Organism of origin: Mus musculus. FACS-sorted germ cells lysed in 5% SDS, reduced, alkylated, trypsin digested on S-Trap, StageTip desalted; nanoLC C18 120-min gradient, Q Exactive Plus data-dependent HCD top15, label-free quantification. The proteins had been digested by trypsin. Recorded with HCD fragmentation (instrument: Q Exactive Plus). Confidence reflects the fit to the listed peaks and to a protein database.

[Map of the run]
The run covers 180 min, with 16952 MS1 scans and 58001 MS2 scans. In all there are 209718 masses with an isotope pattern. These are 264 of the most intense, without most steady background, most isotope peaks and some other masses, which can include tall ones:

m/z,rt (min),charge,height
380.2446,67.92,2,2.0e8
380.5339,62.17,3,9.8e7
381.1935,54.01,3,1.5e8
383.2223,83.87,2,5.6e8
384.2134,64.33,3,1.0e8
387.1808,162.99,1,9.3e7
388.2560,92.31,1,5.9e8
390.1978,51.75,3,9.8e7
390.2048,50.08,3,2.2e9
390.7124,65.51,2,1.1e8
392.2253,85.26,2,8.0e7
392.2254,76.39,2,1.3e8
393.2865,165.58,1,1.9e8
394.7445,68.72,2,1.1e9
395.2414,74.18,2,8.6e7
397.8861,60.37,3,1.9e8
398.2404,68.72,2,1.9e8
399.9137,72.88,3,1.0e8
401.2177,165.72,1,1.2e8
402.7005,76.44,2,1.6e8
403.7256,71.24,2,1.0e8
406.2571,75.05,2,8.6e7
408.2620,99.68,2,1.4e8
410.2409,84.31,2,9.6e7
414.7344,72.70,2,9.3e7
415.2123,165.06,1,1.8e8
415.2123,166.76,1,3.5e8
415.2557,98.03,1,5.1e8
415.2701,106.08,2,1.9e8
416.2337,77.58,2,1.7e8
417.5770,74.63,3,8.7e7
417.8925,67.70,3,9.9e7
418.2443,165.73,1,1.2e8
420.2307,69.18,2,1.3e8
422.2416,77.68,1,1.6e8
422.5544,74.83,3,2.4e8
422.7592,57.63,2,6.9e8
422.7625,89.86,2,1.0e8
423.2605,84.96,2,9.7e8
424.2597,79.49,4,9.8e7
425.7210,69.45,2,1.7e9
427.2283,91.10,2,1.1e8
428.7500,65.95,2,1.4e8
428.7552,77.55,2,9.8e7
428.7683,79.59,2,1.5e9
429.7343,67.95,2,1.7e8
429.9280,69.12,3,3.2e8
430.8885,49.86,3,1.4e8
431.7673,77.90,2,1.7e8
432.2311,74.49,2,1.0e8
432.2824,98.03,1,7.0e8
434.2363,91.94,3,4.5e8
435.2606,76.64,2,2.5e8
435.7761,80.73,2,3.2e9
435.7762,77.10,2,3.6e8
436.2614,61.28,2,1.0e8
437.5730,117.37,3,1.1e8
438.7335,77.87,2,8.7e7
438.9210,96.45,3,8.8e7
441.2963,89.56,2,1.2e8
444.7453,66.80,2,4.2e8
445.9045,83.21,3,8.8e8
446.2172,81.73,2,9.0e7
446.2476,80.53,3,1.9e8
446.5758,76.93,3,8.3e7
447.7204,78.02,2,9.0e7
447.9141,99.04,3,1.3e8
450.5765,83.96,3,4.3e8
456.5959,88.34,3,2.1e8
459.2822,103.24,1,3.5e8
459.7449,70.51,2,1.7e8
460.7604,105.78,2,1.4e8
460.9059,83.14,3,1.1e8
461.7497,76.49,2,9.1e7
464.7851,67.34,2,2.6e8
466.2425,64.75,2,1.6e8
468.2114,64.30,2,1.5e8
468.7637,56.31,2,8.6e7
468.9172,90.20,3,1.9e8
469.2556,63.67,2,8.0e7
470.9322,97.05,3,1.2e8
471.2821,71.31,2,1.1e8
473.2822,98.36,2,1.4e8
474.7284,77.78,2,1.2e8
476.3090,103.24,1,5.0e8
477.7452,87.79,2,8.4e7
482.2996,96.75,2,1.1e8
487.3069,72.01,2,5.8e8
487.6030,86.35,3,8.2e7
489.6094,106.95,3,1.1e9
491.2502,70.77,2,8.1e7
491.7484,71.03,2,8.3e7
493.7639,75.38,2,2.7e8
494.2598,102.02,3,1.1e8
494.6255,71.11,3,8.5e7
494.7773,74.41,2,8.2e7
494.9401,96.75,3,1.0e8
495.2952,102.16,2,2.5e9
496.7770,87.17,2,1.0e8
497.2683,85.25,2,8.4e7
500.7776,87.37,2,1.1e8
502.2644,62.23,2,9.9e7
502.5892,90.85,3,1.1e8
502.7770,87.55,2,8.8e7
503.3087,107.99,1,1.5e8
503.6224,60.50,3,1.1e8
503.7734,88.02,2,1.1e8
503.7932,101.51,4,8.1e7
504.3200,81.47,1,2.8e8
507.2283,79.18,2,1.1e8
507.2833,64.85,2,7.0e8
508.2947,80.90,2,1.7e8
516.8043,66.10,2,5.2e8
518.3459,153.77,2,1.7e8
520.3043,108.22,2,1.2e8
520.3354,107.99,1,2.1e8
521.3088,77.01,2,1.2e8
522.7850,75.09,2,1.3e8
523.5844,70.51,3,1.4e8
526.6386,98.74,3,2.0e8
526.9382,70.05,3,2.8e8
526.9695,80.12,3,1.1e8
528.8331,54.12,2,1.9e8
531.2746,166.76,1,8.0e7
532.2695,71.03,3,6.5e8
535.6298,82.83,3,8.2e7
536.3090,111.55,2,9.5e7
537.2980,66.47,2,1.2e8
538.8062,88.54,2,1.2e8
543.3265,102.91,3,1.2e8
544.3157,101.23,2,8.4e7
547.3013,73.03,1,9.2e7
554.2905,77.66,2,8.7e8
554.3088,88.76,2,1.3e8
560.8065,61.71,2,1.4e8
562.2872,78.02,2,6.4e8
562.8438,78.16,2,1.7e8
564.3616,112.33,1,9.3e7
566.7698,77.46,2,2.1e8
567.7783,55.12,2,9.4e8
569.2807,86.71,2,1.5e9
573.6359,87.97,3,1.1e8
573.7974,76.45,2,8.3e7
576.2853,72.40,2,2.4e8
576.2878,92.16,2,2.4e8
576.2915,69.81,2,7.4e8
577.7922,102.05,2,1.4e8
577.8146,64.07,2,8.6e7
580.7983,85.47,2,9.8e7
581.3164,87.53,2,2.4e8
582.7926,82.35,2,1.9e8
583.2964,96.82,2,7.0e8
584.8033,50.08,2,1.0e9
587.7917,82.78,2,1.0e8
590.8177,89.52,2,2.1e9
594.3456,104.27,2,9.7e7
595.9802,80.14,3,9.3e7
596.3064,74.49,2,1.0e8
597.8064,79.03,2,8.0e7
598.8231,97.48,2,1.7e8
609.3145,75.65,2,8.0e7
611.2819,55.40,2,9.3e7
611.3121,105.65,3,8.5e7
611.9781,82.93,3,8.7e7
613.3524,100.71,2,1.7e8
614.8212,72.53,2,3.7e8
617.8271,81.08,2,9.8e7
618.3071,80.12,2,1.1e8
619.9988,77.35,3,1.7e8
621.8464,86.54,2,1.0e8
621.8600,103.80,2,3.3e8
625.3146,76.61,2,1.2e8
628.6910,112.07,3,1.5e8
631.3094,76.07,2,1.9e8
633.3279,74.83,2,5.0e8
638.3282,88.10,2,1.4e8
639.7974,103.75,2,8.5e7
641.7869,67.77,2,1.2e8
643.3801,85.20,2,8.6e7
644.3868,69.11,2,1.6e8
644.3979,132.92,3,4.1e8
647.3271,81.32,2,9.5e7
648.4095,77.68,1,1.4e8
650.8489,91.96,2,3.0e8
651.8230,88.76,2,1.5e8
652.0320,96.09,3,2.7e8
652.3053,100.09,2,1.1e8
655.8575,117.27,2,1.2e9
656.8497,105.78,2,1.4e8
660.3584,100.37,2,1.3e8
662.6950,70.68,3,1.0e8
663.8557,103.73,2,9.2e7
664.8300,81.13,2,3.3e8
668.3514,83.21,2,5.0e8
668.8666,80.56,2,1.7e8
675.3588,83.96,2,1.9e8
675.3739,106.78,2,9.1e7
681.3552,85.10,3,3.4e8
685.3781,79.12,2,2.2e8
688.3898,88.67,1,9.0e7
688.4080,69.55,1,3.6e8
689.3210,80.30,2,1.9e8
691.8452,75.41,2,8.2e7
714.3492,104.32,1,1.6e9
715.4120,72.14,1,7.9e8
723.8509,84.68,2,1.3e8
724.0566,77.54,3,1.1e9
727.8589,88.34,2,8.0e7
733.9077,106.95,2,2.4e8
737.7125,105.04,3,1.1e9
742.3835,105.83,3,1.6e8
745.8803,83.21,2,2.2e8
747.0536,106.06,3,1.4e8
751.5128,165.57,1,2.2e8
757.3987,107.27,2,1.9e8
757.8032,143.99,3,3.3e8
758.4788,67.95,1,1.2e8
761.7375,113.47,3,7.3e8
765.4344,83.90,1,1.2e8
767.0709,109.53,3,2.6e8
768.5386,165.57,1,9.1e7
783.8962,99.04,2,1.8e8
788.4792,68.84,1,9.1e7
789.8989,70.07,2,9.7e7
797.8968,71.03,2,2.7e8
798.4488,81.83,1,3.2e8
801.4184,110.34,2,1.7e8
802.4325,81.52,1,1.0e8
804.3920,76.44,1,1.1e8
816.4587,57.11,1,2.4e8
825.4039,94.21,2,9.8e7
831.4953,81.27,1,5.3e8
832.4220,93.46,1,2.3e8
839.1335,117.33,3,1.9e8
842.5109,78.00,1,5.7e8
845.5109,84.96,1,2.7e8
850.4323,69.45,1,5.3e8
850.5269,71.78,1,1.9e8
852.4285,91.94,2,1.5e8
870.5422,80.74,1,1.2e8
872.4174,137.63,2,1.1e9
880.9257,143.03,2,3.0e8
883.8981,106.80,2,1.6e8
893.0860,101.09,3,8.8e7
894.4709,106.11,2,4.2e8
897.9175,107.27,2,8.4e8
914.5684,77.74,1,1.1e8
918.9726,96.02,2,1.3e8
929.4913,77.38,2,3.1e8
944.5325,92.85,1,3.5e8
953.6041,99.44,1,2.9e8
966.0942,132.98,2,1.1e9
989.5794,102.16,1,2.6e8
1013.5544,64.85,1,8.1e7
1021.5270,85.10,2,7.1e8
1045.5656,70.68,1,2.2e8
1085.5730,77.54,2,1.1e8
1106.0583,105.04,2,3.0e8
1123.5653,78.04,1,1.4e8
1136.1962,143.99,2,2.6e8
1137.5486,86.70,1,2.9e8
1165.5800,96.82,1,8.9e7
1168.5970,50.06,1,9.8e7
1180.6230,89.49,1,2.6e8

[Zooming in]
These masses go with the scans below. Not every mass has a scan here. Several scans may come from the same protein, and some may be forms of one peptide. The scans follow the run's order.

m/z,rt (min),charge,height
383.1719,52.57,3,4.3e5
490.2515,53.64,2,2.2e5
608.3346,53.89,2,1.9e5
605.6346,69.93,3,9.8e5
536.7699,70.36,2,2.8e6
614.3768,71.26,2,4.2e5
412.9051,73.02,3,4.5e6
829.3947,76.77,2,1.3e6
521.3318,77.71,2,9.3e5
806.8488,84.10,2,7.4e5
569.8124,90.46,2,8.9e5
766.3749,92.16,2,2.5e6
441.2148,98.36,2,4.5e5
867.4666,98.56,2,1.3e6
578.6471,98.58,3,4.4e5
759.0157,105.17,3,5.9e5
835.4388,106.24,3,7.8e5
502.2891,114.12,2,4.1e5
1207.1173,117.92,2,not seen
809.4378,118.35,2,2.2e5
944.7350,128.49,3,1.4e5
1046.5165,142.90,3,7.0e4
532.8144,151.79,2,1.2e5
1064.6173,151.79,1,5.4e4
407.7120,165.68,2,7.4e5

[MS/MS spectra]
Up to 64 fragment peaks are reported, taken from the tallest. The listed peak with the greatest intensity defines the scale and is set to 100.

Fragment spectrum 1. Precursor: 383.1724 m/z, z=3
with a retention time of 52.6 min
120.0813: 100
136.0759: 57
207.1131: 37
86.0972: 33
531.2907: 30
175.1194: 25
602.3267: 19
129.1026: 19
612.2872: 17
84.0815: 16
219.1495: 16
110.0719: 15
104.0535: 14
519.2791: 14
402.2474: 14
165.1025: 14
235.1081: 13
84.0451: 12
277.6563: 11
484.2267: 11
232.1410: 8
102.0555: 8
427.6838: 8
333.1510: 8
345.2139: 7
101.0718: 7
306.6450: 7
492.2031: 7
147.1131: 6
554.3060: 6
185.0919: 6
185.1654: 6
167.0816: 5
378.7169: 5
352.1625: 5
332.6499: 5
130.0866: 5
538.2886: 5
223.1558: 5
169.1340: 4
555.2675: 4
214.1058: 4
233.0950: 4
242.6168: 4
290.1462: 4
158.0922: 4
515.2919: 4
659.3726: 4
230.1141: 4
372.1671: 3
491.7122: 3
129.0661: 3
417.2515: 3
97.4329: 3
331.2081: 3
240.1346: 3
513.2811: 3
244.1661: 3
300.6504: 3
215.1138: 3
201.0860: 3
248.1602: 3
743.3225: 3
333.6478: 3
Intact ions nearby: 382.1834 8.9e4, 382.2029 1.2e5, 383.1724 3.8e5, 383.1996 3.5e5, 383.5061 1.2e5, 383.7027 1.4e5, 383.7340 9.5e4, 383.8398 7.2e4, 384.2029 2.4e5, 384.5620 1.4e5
Hits:
1) FQEMGAGHDR, 99%
Annotation:
Imm-E-H2O: 84.0451
Imm-Q: 101.0718
Imm-E: 102.0555
Imm-M: 104.0535
Imm-H: 110.0719
Imm-F: 120.0813
y1-NH3: 158.0922
y1: 175.1194
y3 2+: 214.1058
y4 2+: 242.6168
y2: 290.1462
y6 2+: 306.6450
y7 2+: 372.1671
y8-H2O 2+: 427.6838
y4: 484.2267
y9-H2O 2+: 491.7122
y9-NH3 2+: 492.2031
y5: 555.2675
y6: 612.2872
y7: 743.3225

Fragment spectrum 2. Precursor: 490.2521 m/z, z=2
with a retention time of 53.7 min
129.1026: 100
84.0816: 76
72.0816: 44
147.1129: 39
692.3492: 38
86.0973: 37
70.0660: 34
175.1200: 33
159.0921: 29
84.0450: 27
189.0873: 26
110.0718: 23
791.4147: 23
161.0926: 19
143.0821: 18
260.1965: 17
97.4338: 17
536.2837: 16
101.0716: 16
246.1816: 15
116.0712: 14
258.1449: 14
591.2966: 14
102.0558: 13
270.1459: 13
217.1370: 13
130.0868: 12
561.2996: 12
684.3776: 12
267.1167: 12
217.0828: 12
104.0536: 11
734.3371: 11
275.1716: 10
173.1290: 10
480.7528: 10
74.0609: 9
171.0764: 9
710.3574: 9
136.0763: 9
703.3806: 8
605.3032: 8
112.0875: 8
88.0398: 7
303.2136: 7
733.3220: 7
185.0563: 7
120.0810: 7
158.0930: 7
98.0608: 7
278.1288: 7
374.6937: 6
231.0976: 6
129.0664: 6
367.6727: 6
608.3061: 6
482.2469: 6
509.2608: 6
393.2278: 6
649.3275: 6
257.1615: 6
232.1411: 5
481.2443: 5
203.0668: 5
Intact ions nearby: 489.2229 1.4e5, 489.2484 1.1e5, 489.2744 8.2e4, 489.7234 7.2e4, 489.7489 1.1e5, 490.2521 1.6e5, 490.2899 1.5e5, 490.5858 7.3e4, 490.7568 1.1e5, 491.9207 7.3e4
Hits:
1) STVTTEDVK, 99%
Annotation:
Imm-V: 72.0816
Imm-T: 74.0609
Imm-E-H2O: 84.0450
Imm-K-NH3: 84.0816
Imm-D: 88.0398
Imm-E: 102.0558
y1-H2O: 129.1026
y1-NH3: 130.0868
y1: 147.1129
a2: 161.0926
b2-H2O: 171.0764
b2: 189.0873
y2: 246.1816
b3-H2O: 270.1459
prec-H2O 2+: 481.2443
y5: 591.2966
y6: 692.3492
y7: 791.4147

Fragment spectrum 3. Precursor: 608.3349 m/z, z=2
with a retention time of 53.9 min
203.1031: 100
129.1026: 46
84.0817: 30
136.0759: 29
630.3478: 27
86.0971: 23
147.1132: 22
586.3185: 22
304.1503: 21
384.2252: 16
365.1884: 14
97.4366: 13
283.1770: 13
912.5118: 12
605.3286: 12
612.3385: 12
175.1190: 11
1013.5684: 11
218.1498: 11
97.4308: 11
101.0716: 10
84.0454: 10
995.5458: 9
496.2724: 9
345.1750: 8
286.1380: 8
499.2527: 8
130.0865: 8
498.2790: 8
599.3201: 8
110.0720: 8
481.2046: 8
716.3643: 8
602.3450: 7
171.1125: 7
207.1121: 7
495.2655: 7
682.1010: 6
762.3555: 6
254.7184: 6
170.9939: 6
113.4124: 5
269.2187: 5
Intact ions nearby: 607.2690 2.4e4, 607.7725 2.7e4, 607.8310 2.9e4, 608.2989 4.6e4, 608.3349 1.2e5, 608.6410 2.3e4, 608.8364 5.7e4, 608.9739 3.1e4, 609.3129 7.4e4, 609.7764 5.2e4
Hits:
1) KSEATIPGKTPS, 90%
Annotation:
Imm-E-H2O: 84.0454
Imm-K-NH3: 84.0817
Imm-L/I: 86.0971
y2: 203.1031
int. PGK: 283.1770
y3-H2O: 286.1380
y3: 304.1503
b3: 345.1750
int. PGKT: 384.2252
b10-H2O 2+: 498.2790
b5-H2O: 499.2527
y6: 586.3185
prec-H2O 2+: 599.3201
b6-H2O: 612.3385
b6: 630.3478
b9: 912.5118
b10-H2O: 995.5458
b10: 1013.5684

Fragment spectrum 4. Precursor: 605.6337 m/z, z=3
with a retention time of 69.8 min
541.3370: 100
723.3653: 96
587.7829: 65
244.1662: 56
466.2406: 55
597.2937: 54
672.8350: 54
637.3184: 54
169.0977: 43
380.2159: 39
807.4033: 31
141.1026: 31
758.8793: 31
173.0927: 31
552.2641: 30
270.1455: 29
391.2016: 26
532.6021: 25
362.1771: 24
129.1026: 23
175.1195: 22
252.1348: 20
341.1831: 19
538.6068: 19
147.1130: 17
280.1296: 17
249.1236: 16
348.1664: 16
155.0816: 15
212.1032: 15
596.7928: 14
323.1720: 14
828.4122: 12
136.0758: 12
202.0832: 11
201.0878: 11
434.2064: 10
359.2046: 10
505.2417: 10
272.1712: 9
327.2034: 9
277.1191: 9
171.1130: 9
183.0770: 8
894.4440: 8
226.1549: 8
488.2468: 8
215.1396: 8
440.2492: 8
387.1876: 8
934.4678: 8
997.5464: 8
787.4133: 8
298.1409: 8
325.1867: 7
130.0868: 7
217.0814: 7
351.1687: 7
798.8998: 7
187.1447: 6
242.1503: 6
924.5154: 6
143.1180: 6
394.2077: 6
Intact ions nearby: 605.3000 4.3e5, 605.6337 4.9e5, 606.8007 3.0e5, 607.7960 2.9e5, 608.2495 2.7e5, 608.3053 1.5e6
Hits:
1) EAPATAVAGDGDNGSGLRR via the M+1 peak, 99%
Annotation:
int. AP-CO: 141.1026
int. AV-CO: 143.1180
int. AP: 169.0977
int. AV: 171.1130
a2: 173.0927
y1: 175.1195
b2-H2O: 183.0770
b2: 201.0878
int. GSG: 202.0832
int. AVA: 242.1503
a3: 270.1455
b3-H2O: 280.1296
b3: 298.1409
int. APAT: 341.1831
b4-H2O: 351.1687
y7 2+: 380.2159
int. PATAV: 440.2492
y9 2+: 466.2406
y17 3+: 538.6068
y11 2+: 552.2641
y12 2+: 587.7829
y13 2+: 637.3184
y14 2+: 672.8350
y15 2+: 723.3653
y16 2+: 758.8793
y17-NH3 2+: 798.8998
y17 2+: 807.4033

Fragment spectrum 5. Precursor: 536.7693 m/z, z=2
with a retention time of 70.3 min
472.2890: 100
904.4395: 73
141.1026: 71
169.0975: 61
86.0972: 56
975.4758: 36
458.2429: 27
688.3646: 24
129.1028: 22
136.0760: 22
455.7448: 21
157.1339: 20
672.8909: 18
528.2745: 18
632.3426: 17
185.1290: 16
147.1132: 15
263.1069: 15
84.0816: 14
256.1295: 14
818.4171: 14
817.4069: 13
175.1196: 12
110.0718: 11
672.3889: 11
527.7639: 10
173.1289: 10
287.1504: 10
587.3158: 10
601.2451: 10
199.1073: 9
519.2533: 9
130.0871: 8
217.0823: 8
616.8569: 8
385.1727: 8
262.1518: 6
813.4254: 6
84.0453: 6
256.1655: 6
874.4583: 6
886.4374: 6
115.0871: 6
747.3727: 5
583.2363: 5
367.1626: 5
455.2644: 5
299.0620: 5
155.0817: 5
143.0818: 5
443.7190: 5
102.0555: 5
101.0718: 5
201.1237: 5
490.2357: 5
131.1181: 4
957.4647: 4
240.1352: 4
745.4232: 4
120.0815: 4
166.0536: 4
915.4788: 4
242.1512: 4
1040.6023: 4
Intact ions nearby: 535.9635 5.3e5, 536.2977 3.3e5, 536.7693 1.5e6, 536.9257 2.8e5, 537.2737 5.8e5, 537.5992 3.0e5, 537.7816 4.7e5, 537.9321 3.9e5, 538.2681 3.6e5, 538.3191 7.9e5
Hits:
1) PASETDPLSR, 99%
Annotation:
Imm-E-H2O: 84.0453
Imm-L/I: 86.0972
Imm-E: 102.0555
a2: 141.1026
b2: 169.0975
int. LS-CO: 173.1289
y1: 175.1196
int. LS: 201.1237
int. SE: 217.0823
b3: 256.1295
y2: 262.1518
b4-H2O: 367.1626
b4: 385.1727
y8-H2O 2+: 443.7190
y4-NH3: 455.2644
y4: 472.2890
prec-H2O 2+: 527.7639
b6-H2O: 583.2363
y5: 587.3158
b6: 601.2451
y6: 688.3646
y7: 817.4069
y8: 904.4395
y9-H2O: 957.4647
y9: 975.4758

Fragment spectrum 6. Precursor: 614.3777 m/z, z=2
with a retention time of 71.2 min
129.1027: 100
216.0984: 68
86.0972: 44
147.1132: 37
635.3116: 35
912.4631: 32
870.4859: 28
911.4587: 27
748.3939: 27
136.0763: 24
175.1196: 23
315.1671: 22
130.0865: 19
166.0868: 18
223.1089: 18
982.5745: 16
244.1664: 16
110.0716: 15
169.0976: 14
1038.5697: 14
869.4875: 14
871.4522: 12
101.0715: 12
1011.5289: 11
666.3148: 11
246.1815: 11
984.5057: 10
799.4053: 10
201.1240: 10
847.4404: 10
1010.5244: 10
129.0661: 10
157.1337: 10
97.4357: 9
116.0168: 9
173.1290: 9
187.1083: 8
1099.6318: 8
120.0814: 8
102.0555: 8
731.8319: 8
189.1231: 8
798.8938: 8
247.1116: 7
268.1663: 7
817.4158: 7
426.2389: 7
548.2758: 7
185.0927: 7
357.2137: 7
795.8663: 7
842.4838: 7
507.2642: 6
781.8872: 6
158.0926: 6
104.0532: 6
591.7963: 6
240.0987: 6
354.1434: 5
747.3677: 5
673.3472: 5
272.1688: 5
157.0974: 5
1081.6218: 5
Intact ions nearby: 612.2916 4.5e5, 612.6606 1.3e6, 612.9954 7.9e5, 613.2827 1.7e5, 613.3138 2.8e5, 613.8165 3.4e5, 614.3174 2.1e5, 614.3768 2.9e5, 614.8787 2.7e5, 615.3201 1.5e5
Hits:
1) KGVQQAASVLVK, 90%
Annotation:
Imm-L/I: 86.0972
Imm-Q: 101.0715
y1-H2O: 129.1027
y1-NH3: 130.0865
y1: 147.1132
b2-NH3: 169.0976
y2: 246.1815
b3-NH3: 268.1663
b9-H2O 2+: 426.2389
b9: 869.4875
b10: 982.5745
b11: 1081.6218
y11: 1099.6318

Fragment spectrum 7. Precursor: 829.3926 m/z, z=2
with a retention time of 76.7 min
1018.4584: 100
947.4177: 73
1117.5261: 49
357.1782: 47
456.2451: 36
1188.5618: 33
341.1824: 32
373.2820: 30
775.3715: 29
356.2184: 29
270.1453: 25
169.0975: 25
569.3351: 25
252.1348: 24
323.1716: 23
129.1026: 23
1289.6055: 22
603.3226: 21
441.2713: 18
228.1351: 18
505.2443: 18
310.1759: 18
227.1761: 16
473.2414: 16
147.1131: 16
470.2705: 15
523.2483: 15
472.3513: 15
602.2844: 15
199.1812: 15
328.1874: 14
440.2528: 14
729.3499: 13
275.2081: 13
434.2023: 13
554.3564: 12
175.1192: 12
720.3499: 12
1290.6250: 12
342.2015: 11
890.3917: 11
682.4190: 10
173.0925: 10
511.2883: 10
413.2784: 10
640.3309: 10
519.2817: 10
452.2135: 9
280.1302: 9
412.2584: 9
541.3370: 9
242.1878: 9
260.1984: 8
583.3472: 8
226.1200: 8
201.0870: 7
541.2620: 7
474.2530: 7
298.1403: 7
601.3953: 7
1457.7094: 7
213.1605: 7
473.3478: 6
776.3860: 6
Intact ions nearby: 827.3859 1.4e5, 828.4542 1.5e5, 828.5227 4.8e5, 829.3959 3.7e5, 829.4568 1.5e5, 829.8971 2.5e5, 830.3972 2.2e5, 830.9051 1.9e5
Hits:
1) EAPATAVAGDGDNGSGLR, 99%
Annotation:
int. AP: 169.0975
a2: 173.0925
y1: 175.1192
b2: 201.0870
int. VAG: 228.1351
a3: 270.1453
b3-H2O: 280.1302
b3: 298.1403
int. APAT: 341.1824
int. PATAV: 440.2528
b5-H2O: 452.2135
int. PATAVA: 511.2883
b6-H2O: 523.2483
b6: 541.2620
y6: 603.3226
b7: 640.3309
y16-H2O 2+: 720.3499
y16 2+: 729.3499
y8: 775.3715
y9: 890.3917
y10: 947.4177
y11: 1018.4584
y12: 1117.5261
y13: 1188.5618
y14: 1289.6055
y16: 1457.7094

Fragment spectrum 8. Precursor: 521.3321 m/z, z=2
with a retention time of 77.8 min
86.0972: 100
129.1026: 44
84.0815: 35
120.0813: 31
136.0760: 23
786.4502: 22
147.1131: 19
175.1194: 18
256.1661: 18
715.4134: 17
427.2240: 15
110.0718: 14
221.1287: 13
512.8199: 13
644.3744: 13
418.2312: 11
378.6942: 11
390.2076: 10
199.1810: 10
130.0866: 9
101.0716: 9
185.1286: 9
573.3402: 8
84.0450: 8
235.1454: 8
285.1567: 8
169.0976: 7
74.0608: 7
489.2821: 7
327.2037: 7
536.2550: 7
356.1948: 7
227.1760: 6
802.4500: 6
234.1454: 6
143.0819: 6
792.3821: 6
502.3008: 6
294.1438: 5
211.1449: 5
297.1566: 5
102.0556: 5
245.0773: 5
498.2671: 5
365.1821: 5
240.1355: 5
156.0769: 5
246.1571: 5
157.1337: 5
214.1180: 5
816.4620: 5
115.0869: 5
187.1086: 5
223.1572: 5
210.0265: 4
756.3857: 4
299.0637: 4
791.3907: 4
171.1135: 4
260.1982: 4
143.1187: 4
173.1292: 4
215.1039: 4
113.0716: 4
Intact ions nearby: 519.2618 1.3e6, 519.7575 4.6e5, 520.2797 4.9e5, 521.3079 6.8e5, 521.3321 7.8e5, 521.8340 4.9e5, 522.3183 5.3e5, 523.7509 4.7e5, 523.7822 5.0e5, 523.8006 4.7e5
Hits:
1) RALKAAAAAAK, 75%
Annotation:
Imm-K-NH3: 84.0815
Imm-L/I: 86.0972
y1-H2O: 129.1026
y1-NH3: 130.0866
y1: 147.1131
int. AAA: 214.1180
int. AAAA: 285.1567
y6: 502.3008
prec-NH3 2+: 512.8199
y7: 573.3402

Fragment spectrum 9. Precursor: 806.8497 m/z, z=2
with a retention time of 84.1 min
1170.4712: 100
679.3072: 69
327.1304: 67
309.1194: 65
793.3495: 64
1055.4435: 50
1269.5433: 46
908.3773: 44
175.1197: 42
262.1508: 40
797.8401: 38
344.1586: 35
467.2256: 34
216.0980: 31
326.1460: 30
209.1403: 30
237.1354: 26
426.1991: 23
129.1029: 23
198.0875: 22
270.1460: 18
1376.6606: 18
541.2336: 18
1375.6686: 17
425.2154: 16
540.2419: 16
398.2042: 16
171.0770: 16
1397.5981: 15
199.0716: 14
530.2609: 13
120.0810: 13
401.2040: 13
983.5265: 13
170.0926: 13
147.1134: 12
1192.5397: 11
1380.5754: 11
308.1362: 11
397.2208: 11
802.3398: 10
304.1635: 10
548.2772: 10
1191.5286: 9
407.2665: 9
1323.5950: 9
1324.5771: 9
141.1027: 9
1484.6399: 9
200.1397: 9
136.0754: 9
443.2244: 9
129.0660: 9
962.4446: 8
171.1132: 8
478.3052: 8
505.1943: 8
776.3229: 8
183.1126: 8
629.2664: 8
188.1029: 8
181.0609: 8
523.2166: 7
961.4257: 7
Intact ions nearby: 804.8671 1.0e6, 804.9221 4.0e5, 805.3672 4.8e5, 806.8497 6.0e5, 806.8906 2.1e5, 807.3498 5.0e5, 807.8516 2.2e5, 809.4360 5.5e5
Hits:
1) QSQVDFDNPDYER, 99%
Annotation:
Imm-F: 120.0810
Imm-Y: 136.0754
y1: 175.1197
a2: 188.1029
b2-H2O: 198.0875
b2-NH3: 199.0716
b2: 216.0980
y2: 304.1635
b3-H2O: 326.1460
b3-NH3: 327.1304
b3: 344.1586
b4-H2O: 425.2154
b4-NH3: 426.1991
b4: 443.2244
y3: 467.2256
int. PDYE: 505.1943
b5-H2O: 540.2419
b5-NH3: 541.2336
y5: 679.3072
y6-NH3: 776.3229
y6: 793.3495
prec-H2O 2+: 797.8401
b7-H2O: 802.3398
y7: 908.3773
y8: 1055.4435
y9: 1170.4712
y10: 1269.5433
y11-NH3: 1380.5754
y11: 1397.5981
y12: 1484.6399

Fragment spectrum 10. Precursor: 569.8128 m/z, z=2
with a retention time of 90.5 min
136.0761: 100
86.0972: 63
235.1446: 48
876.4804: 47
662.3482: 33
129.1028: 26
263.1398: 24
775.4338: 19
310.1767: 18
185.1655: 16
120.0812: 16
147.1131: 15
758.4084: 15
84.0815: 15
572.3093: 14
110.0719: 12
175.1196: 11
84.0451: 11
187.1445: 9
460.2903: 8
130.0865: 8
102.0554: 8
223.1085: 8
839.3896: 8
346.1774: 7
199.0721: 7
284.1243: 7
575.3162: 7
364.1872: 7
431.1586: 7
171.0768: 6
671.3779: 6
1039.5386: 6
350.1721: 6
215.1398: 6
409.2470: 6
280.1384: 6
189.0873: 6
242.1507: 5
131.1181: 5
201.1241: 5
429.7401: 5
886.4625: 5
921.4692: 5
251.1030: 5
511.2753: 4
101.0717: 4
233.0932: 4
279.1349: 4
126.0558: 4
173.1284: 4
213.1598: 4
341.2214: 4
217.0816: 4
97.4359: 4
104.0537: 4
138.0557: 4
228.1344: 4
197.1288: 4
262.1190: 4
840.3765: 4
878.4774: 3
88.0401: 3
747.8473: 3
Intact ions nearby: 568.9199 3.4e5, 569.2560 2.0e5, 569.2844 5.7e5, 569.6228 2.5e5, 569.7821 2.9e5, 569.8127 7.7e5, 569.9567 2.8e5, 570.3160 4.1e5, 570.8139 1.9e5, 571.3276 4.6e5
Hits:
1) VYTLSDTIAR, 99%
Annotation:
Imm-L/I: 86.0972
Imm-D: 88.0401
Imm-Y: 136.0761
int. LS-CO: 173.1284
y1: 175.1196
int. TL-CO: 187.1445
int. DT-CO: 189.0873
int. TL-H2O: 197.1288
int. DT-H2O: 199.0721
int. LS: 201.1241
int. TL: 215.1398
int. DT: 217.0816
a2: 235.1446
b2: 263.1398
b3-H2O: 346.1774
b3: 364.1872
y8-H2O 2+: 429.7401
y4: 460.2903
y9-H2O 2+: 511.2753
y5: 575.3162
y6: 662.3482
y7-NH3: 758.4084
y7: 775.4338
y8: 876.4804
y9: 1039.5386

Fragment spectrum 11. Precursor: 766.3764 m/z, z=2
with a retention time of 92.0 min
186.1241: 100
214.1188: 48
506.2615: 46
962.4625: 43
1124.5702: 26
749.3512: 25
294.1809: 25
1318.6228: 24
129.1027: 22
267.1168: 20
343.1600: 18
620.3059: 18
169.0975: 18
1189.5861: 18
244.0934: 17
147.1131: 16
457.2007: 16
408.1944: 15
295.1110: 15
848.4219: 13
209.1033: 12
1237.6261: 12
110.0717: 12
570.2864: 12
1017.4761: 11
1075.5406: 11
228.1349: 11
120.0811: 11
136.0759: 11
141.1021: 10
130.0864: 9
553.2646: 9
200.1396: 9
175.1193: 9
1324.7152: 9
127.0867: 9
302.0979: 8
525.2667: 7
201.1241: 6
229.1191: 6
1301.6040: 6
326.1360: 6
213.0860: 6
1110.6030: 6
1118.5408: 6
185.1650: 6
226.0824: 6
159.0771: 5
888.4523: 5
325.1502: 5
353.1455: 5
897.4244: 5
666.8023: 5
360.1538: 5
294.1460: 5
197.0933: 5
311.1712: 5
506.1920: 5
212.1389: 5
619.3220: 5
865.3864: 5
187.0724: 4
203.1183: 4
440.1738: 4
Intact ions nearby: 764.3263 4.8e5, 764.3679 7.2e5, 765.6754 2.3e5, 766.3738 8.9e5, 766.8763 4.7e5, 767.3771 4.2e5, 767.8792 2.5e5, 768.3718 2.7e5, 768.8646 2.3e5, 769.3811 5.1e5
Hits:
1) NVENINVENPDFK, 99%
Annotation:
Imm-F: 120.0811
y1-H2O: 129.1027
y1-NH3: 130.0864
y1: 147.1131
a2: 186.1241
b2-NH3: 197.0933
int. NI-CO: 200.1396
int. VE-CO: 201.1241
int. PD: 213.0860
b2: 214.1188
int. EN-H2O: 226.0824
int. NI: 228.1349
int. VE: 229.1191
int. EN: 244.0934
y2: 294.1809
b3-H2O: 325.1502
b3-NH3: 326.1360
b3: 343.1600
int. PDF: 360.1538
b4-NH3: 440.1738
b4: 457.2007
y4: 506.2615
b5-NH3: 553.2646
b5: 570.2864
y5: 620.3059
y6: 749.3512
y7: 848.4219
y8: 962.4625
y9: 1075.5406
y10: 1189.5861
y11-NH3: 1301.6040
y11: 1318.6228

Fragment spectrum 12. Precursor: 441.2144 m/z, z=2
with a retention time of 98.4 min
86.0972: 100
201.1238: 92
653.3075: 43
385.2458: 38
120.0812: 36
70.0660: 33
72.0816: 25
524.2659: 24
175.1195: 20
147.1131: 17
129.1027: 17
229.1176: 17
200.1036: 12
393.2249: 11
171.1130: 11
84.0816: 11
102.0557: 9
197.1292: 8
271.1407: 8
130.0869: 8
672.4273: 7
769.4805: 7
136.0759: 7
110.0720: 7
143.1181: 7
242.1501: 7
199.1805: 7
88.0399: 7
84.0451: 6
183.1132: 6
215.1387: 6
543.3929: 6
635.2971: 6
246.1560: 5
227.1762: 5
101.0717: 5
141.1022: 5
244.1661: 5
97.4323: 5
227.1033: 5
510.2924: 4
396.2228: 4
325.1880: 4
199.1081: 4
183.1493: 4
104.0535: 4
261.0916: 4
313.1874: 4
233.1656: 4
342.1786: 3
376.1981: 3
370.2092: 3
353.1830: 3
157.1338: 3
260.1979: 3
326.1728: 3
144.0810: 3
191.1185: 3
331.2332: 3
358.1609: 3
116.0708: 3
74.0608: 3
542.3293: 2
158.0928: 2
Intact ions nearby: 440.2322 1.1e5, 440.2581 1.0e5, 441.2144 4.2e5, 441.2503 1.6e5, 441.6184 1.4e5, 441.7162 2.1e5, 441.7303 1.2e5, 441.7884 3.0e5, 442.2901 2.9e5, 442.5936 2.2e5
Hits:
1) DLEMFAR, 99%
Annotation:
Imm-E-H2O: 84.0451
Imm-L/I: 86.0972
a1: 88.0399
Imm-E: 102.0557
Imm-M: 104.0535
Imm-F: 120.0812
y1-NH3: 158.0928
y1: 175.1195
a2: 201.1238
b2: 229.1176
y2: 246.1560
int. EM: 261.0916
b3: 358.1609
y3-NH3: 376.1981
y3: 393.2249
y4: 524.2659
y5-H2O: 635.2971
y5: 653.3075

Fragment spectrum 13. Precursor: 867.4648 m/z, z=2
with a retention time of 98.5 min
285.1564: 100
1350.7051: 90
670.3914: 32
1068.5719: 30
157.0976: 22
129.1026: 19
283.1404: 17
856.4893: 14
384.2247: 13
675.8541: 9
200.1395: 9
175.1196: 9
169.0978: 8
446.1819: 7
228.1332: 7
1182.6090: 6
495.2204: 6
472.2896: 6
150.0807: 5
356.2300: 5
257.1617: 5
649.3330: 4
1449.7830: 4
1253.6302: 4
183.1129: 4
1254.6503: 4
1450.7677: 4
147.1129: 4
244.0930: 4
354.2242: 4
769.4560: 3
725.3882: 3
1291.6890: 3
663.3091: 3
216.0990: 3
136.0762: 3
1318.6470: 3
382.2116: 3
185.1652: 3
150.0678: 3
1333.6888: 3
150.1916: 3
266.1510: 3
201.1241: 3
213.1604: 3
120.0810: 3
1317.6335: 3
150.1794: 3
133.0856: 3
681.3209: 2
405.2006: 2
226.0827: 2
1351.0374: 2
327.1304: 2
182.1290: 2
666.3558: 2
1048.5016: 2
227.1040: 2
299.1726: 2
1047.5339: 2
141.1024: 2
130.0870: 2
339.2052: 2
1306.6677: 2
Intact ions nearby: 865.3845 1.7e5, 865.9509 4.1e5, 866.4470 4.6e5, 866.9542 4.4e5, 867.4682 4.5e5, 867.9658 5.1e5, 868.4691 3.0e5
Hits:
1) GVQVPANPDSVPTPSLR, 99%
Annotation:
a2: 129.1026
int. PA-CO: 141.1024
b2: 157.0976
int. PA: 169.0978
y1: 175.1196
int. SL-H2O: 183.1129
int. VQ-CO: 200.1395
int. SL: 201.1241
int. VQ: 228.1332
a3: 257.1617
int. PAN: 283.1404
b3: 285.1564
int. NPD: 327.1304
a4: 356.2300
int. VPAN: 382.2116
b4: 384.2247
y4: 472.2896
int. PANPD: 495.2204
b7-NH3: 649.3330
b7: 666.3558
y6: 670.3914
y13 2+: 675.8541
y14 2+: 725.3882
y7: 769.4560
y8: 856.4893
y10: 1068.5719
y11: 1182.6090
y13-NH3: 1333.6888
y13: 1350.7051
y14: 1449.7830

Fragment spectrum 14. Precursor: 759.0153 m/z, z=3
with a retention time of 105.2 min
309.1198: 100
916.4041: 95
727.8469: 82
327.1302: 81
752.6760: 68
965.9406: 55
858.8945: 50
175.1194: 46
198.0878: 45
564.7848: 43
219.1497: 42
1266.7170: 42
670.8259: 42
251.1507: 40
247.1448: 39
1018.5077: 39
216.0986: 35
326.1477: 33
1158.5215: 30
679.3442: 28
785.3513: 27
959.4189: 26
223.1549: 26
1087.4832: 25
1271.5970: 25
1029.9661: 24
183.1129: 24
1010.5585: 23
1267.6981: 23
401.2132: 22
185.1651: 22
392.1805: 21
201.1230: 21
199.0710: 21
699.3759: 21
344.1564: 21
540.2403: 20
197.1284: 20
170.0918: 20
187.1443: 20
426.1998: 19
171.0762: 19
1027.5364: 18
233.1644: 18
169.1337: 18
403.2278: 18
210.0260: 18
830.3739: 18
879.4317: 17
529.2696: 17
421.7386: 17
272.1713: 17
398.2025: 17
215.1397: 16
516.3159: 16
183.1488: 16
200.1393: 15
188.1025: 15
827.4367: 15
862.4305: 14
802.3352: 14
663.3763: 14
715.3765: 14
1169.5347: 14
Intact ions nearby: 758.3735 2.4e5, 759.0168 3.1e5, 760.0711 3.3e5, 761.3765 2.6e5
Hits:
1) QSQVDFDNPDYERFPNFR via the M+1 peak, 99%
Annotation:
y1: 175.1194
a2: 188.1025
b2-H2O: 198.0878
b2-NH3: 199.0710
b2: 216.0986
b3-H2O: 326.1477
b3-NH3: 327.1302
b3: 344.1564
b4-NH3: 426.1998
b5-H2O: 540.2403
y8 2+: 564.7848
y10 2+: 670.8259
y11 2+: 727.8469
prec-H2O 3+: 752.6760
b7-H2O: 802.3352
y13 2+: 858.8945
y14 2+: 916.4041
y15 2+: 965.9406
y16 2+: 1029.9661

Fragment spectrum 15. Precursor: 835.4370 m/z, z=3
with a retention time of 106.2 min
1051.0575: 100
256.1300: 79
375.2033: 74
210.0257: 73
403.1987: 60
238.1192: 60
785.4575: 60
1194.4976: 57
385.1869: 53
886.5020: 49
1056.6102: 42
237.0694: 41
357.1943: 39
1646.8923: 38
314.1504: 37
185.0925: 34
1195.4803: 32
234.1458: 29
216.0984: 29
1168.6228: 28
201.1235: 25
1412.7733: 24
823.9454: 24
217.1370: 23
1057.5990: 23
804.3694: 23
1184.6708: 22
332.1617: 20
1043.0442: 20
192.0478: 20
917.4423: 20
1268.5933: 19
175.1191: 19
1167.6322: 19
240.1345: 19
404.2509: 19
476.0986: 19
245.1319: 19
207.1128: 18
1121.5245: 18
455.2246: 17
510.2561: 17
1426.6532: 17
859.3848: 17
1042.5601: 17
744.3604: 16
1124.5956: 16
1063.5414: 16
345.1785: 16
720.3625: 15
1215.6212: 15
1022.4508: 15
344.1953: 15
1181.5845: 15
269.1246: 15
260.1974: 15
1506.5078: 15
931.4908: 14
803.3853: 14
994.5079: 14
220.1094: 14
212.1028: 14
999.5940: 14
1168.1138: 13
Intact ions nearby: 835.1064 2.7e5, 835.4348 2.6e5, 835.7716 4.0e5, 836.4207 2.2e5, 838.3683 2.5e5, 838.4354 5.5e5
Hits:
1) APSFPAASQPHDIQGITPNGLGSLK via the M+1 peak, 99%
Annotation:
int. PS: 185.0925
int. SL: 201.1235
int. PN: 212.1028
int. SQ: 216.0984
b3-H2O: 238.1192
int. PAA: 240.1345
b3: 256.1300
y2: 260.1974
int. PNG: 269.1246
int. PSF-H2O: 314.1504
int. PSF: 332.1617
a4: 375.2033
b4-H2O: 385.1869
b4: 403.1987
y4: 404.2509
int. PAASQ: 455.2246
b15-NH3 2+: 744.3604
y8: 785.4575
y16 2+: 823.9454
y9: 886.5020
y18 2+: 931.4908
y10: 999.5940
y21 2+: 1051.0575
y11: 1056.6102
y22 2+: 1124.5956
y12-NH3: 1167.6322
y23 2+: 1168.1138
y23 2+ iso1: 1168.6228
y12: 1184.6708
y14: 1412.7733
y16: 1646.8923

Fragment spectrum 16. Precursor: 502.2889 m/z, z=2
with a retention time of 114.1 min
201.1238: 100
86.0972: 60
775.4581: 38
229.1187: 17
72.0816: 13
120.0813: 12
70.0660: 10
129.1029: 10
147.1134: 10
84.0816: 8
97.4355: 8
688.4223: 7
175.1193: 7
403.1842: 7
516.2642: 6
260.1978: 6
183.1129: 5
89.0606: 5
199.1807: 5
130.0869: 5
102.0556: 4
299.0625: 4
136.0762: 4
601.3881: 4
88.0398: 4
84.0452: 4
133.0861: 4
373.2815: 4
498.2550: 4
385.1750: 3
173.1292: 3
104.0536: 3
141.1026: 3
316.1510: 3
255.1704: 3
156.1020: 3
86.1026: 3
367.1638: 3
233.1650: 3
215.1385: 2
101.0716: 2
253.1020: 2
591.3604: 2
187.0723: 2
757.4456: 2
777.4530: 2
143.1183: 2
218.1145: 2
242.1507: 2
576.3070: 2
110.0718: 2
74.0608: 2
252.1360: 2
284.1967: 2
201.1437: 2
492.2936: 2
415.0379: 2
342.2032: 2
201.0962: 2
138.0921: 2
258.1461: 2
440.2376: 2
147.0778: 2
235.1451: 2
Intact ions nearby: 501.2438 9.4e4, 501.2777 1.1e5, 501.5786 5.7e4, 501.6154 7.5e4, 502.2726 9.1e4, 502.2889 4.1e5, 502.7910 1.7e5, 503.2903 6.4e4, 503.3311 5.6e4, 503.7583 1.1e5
Hits:
1) DLSSLDLIK, 99%
Annotation:
Imm-K-NH3: 84.0816
Imm-L/I: 86.0972
a1: 88.0398
y1-H2O: 129.1029
y1-NH3: 130.0869
y1: 147.1134
a2: 201.1238
b2: 229.1187
y2: 260.1978
b3: 316.1510
int. LDL: 342.2032
y3: 373.2815
b4-H2O: 385.1750
b4: 403.1842
b5-H2O: 498.2550
b5: 516.2642
y5: 601.3881
y6: 688.4223
y7-H2O: 757.4456
y7: 775.4581

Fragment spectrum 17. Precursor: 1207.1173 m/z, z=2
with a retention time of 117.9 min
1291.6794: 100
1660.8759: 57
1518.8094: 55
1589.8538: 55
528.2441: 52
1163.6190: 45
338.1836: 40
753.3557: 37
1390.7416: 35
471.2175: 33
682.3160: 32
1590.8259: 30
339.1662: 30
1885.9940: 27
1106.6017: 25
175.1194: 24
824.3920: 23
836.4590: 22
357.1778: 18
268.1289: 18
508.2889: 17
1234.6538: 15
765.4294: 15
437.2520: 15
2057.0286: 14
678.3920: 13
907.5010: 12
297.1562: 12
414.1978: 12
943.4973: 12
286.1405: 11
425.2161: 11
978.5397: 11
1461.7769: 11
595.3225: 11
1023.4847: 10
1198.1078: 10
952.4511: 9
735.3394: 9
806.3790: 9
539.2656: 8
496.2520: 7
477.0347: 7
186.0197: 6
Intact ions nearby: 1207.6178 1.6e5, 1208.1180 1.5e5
Hits:
1) (ac)-AATAGGGPGAAAGAVGAGGAAAASGLAVYR, 99%
Annotation:
y1: 175.1194
b3-H2O: 268.1289
b3: 286.1405
int. PGAA: 297.1562
y2: 338.1836
b4-H2O: 339.1662
b4: 357.1778
b5: 414.1978
int. PGAAAG: 425.2161
y3: 437.2520
b6: 471.2175
y4: 508.2889
b7: 528.2441
y6: 678.3920
b9: 682.3160
b10-H2O: 735.3394
b10: 753.3557
y7: 765.4294
b11-H2O: 806.3790
b11: 824.3920
y8: 836.4590
y9: 907.5010
y23 2+: 943.4973
b13: 952.4511
y10: 978.5397
b14: 1023.4847
y12: 1106.6017
y13: 1163.6190
prec-H2O 2+: 1198.1078
y14: 1234.6538
y15: 1291.6794
y16: 1390.7416
y17: 1461.7769
y18: 1518.8094
y19: 1589.8538
y20: 1660.8759
y23: 1885.9940

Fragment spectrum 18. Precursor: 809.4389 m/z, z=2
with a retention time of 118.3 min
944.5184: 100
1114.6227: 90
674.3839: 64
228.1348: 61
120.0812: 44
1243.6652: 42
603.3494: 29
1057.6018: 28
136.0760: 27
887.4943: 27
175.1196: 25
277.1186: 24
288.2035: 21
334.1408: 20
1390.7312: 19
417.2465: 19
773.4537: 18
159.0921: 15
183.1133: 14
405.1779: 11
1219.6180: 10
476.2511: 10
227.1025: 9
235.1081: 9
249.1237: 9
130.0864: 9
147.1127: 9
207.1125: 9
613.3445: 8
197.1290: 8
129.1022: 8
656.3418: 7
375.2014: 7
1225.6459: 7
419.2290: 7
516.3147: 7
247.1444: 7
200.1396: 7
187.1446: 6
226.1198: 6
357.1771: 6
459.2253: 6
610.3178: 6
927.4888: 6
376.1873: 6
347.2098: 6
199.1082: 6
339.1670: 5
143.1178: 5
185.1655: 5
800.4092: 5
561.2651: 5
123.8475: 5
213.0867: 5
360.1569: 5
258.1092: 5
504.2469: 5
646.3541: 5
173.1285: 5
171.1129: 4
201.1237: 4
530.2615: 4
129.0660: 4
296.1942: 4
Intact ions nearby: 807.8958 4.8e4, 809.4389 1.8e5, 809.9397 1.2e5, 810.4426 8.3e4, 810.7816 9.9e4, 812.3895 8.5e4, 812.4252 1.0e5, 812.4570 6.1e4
Hits:
1) GAVFEGLGNVASVELR, 99%
Annotation:
Imm-F: 120.0812
b2: 129.0660
int. AV-CO: 143.1178
int. AV: 171.1129
y1: 175.1196
a3: 200.1396
b3: 228.1348
int. VF: 247.1444
int. FE-CO: 249.1237
int. FE: 277.1186
y2: 288.2035
int. FEG: 334.1408
a4: 347.2098
int. EGLG: 357.1771
b4: 375.2014
int. VFE: 376.1873
y3: 417.2465
a5: 476.2511
b5: 504.2469
y4: 516.3147
b6: 561.2651
y5: 603.3494
b7-H2O: 656.3418
y6: 674.3839
y7: 773.4537
y8: 887.4943
y9-NH3: 927.4888
y9: 944.5184
y10: 1057.6018
y11: 1114.6227
y12-H2O: 1225.6459
y12: 1243.6652
y13: 1390.7312

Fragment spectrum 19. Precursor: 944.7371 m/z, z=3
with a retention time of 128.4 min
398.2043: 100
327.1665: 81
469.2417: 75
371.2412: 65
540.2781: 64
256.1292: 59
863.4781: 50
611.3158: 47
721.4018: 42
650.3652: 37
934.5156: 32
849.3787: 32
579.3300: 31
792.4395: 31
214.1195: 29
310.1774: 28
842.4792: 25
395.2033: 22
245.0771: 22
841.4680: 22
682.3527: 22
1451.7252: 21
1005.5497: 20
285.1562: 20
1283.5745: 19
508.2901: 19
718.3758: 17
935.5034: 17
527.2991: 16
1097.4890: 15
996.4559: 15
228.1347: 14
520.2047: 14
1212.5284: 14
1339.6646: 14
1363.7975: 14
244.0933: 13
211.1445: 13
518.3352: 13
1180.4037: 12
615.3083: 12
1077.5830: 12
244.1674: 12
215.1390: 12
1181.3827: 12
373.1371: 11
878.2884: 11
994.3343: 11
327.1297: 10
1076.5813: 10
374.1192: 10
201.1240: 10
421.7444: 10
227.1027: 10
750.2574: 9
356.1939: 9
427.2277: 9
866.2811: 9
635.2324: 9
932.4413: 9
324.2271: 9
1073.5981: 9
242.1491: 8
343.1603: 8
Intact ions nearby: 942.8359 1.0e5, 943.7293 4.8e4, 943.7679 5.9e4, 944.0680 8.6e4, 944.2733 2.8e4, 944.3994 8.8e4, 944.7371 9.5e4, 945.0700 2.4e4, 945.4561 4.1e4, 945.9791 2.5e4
Hits:
1) AADDFDDDEGEEEDEAAAAAAAAAIGYR via the M+3 peak, 99%
Annotation:
int. AAA: 214.1195
int. AIG: 242.1491
int. AAAA: 285.1562
int. EAAA: 343.1603
b4: 373.1371
int. EED: 374.1192
y3: 395.2033
y4: 508.2901
b5: 520.2047
y5: 579.3300
b6: 635.2324
y6: 650.3652
y7: 721.4018
b7: 750.2574
y8: 792.4395
y9: 863.4781
y10: 934.5156
b9: 994.3343
y11: 1005.5497
y12: 1076.5813
y12 iso1: 1077.5830
b11: 1180.4037

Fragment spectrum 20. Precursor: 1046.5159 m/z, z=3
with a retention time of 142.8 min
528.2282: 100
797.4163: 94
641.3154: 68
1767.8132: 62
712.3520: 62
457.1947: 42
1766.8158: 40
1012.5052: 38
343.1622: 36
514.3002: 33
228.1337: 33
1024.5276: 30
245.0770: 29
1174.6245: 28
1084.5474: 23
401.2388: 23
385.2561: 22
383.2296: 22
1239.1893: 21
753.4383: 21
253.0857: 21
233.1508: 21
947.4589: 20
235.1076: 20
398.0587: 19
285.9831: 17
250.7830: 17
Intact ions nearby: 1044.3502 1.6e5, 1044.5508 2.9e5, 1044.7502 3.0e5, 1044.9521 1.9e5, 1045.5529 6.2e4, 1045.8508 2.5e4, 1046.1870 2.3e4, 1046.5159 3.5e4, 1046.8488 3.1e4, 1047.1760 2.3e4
Hits:
1) (ac)-ADEVALALQAAGSPSAAAAM(ox)EAASQPADEPLR, 90%
Annotation:
int. DE: 245.0770
int. SPSA: 343.1622
y3: 385.2561
b4: 457.1947
y4: 514.3002
b5: 528.2282
b6: 641.3154
b7: 712.3520
y7: 797.4163
y9: 1012.5052
b10: 1024.5276

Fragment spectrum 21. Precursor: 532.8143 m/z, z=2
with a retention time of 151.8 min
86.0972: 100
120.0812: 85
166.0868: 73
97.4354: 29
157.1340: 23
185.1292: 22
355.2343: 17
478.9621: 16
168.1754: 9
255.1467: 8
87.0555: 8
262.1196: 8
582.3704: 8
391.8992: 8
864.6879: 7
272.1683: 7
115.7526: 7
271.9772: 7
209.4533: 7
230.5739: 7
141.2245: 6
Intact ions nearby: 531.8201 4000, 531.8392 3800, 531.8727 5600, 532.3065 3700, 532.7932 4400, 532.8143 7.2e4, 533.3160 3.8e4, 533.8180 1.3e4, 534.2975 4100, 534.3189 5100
Hits:
1) ALLGIFNGIF, 90%
Annotation:
Imm-L/I: 86.0972
Imm-N: 87.0555
Imm-F: 120.0812
a2: 157.1340
y1: 166.0868
b2: 185.1292
int. FN: 262.1196
b4: 355.2343

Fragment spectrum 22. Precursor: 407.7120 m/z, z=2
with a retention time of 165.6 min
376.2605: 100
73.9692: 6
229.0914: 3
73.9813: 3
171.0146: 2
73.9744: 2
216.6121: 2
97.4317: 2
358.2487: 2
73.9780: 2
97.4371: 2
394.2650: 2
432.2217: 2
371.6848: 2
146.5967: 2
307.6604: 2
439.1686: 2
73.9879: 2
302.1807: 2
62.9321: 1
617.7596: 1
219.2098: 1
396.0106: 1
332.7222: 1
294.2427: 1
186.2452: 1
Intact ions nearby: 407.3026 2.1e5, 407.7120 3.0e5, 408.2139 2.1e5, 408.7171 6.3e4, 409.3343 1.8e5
Hits: unidentified

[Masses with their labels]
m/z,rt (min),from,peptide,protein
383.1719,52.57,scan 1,FQEMGAGHDR,Pask
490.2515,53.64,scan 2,STVTTEDVK,Cenps
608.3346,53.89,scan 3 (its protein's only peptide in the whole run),KSEATIPGKTPS,D8Ertd738e (rests on one peptide)
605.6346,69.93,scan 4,EAPATAVAGDGDNGSGLRR via the M+1 peak,Sirt1
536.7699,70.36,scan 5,PASETDPLSR,Rnf114
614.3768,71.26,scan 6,KGVQQAASVLVK,Hfm1
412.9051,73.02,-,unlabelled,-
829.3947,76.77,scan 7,EAPATAVAGDGDNGSGLR,Sirt1
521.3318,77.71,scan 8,RALKAAAAAAK (uncertain),"Mrps15, if the peptide is right"
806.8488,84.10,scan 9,QSQVDFDNPDYER,Hif1an
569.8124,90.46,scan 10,VYTLSDTIAR,Lars2
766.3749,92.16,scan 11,NVENINVENPDFK,Sirt1
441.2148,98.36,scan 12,DLEMFAR,Cenps
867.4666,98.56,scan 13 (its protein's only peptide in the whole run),GVQVPANPDSVPTPSLR,Jade3 (rests on one peptide)
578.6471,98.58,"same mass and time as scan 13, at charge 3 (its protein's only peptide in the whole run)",GVQVPANPDSVPTPSLR,Jade3 (rests on one peptide)
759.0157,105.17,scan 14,QSQVDFDNPDYERFPNFR via the M+1 peak,Hif1an
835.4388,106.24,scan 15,APSFPAASQPHDIQGITPNGLGSLK via the M+1 peak,Hfm1
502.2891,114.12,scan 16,DLSSLDLIK,Hfm1
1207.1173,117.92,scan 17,(ac)-AATAGGGPGAAAGAVGAGGAAAASGLAVYR,Smarcc1
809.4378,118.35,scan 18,GAVFEGLGNVASVELR,Protein Njmu-R1 (Q9CYI0)
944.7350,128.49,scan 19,AADDFDDDEGEEEDEAAAAAAAAAIGYR via the M+3 peak,Sirt1
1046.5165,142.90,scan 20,(ac)-ADEVALALQAAGSPSAAAAM(ox)EAASQPADEPLR,Sirt1
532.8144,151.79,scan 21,ALLGIFNGIF,Hfm1
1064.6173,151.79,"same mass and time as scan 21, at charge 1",ALLGIFNGIF,Hfm1
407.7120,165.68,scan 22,unlabelled,-

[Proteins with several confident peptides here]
- Scans 2 and 12: 2 peptides of Centromere protein S (Cenps, Q9D084). These scans cover residues 63-69 and 74-82 of its 142 residues.
- Scans 4, 7, 11, 19 and 20: 5 peptides of NAD-dependent protein deacetylase sirtuin-1 (Sirt1, Q923E4). These scans cover residues 2-33, 86-104, 108-135 and 579-591 of its 737 residues.
- Scans 6, 15, 16 and 21: 4 peptides of Probable ATP-dependent DNA helicase HFM1 (Hfm1, D3Z4R1). These scans cover residues 237-261, 536-547, 758-766 and 1425-1434 of its 1434 residues.
- Scans 9 and 14: 2 peptides of Hypoxia-inducible factor 1-alpha inhibitor (Hif1an, Q8BLR9). These scans cover residues 239-256 of its 349 residues.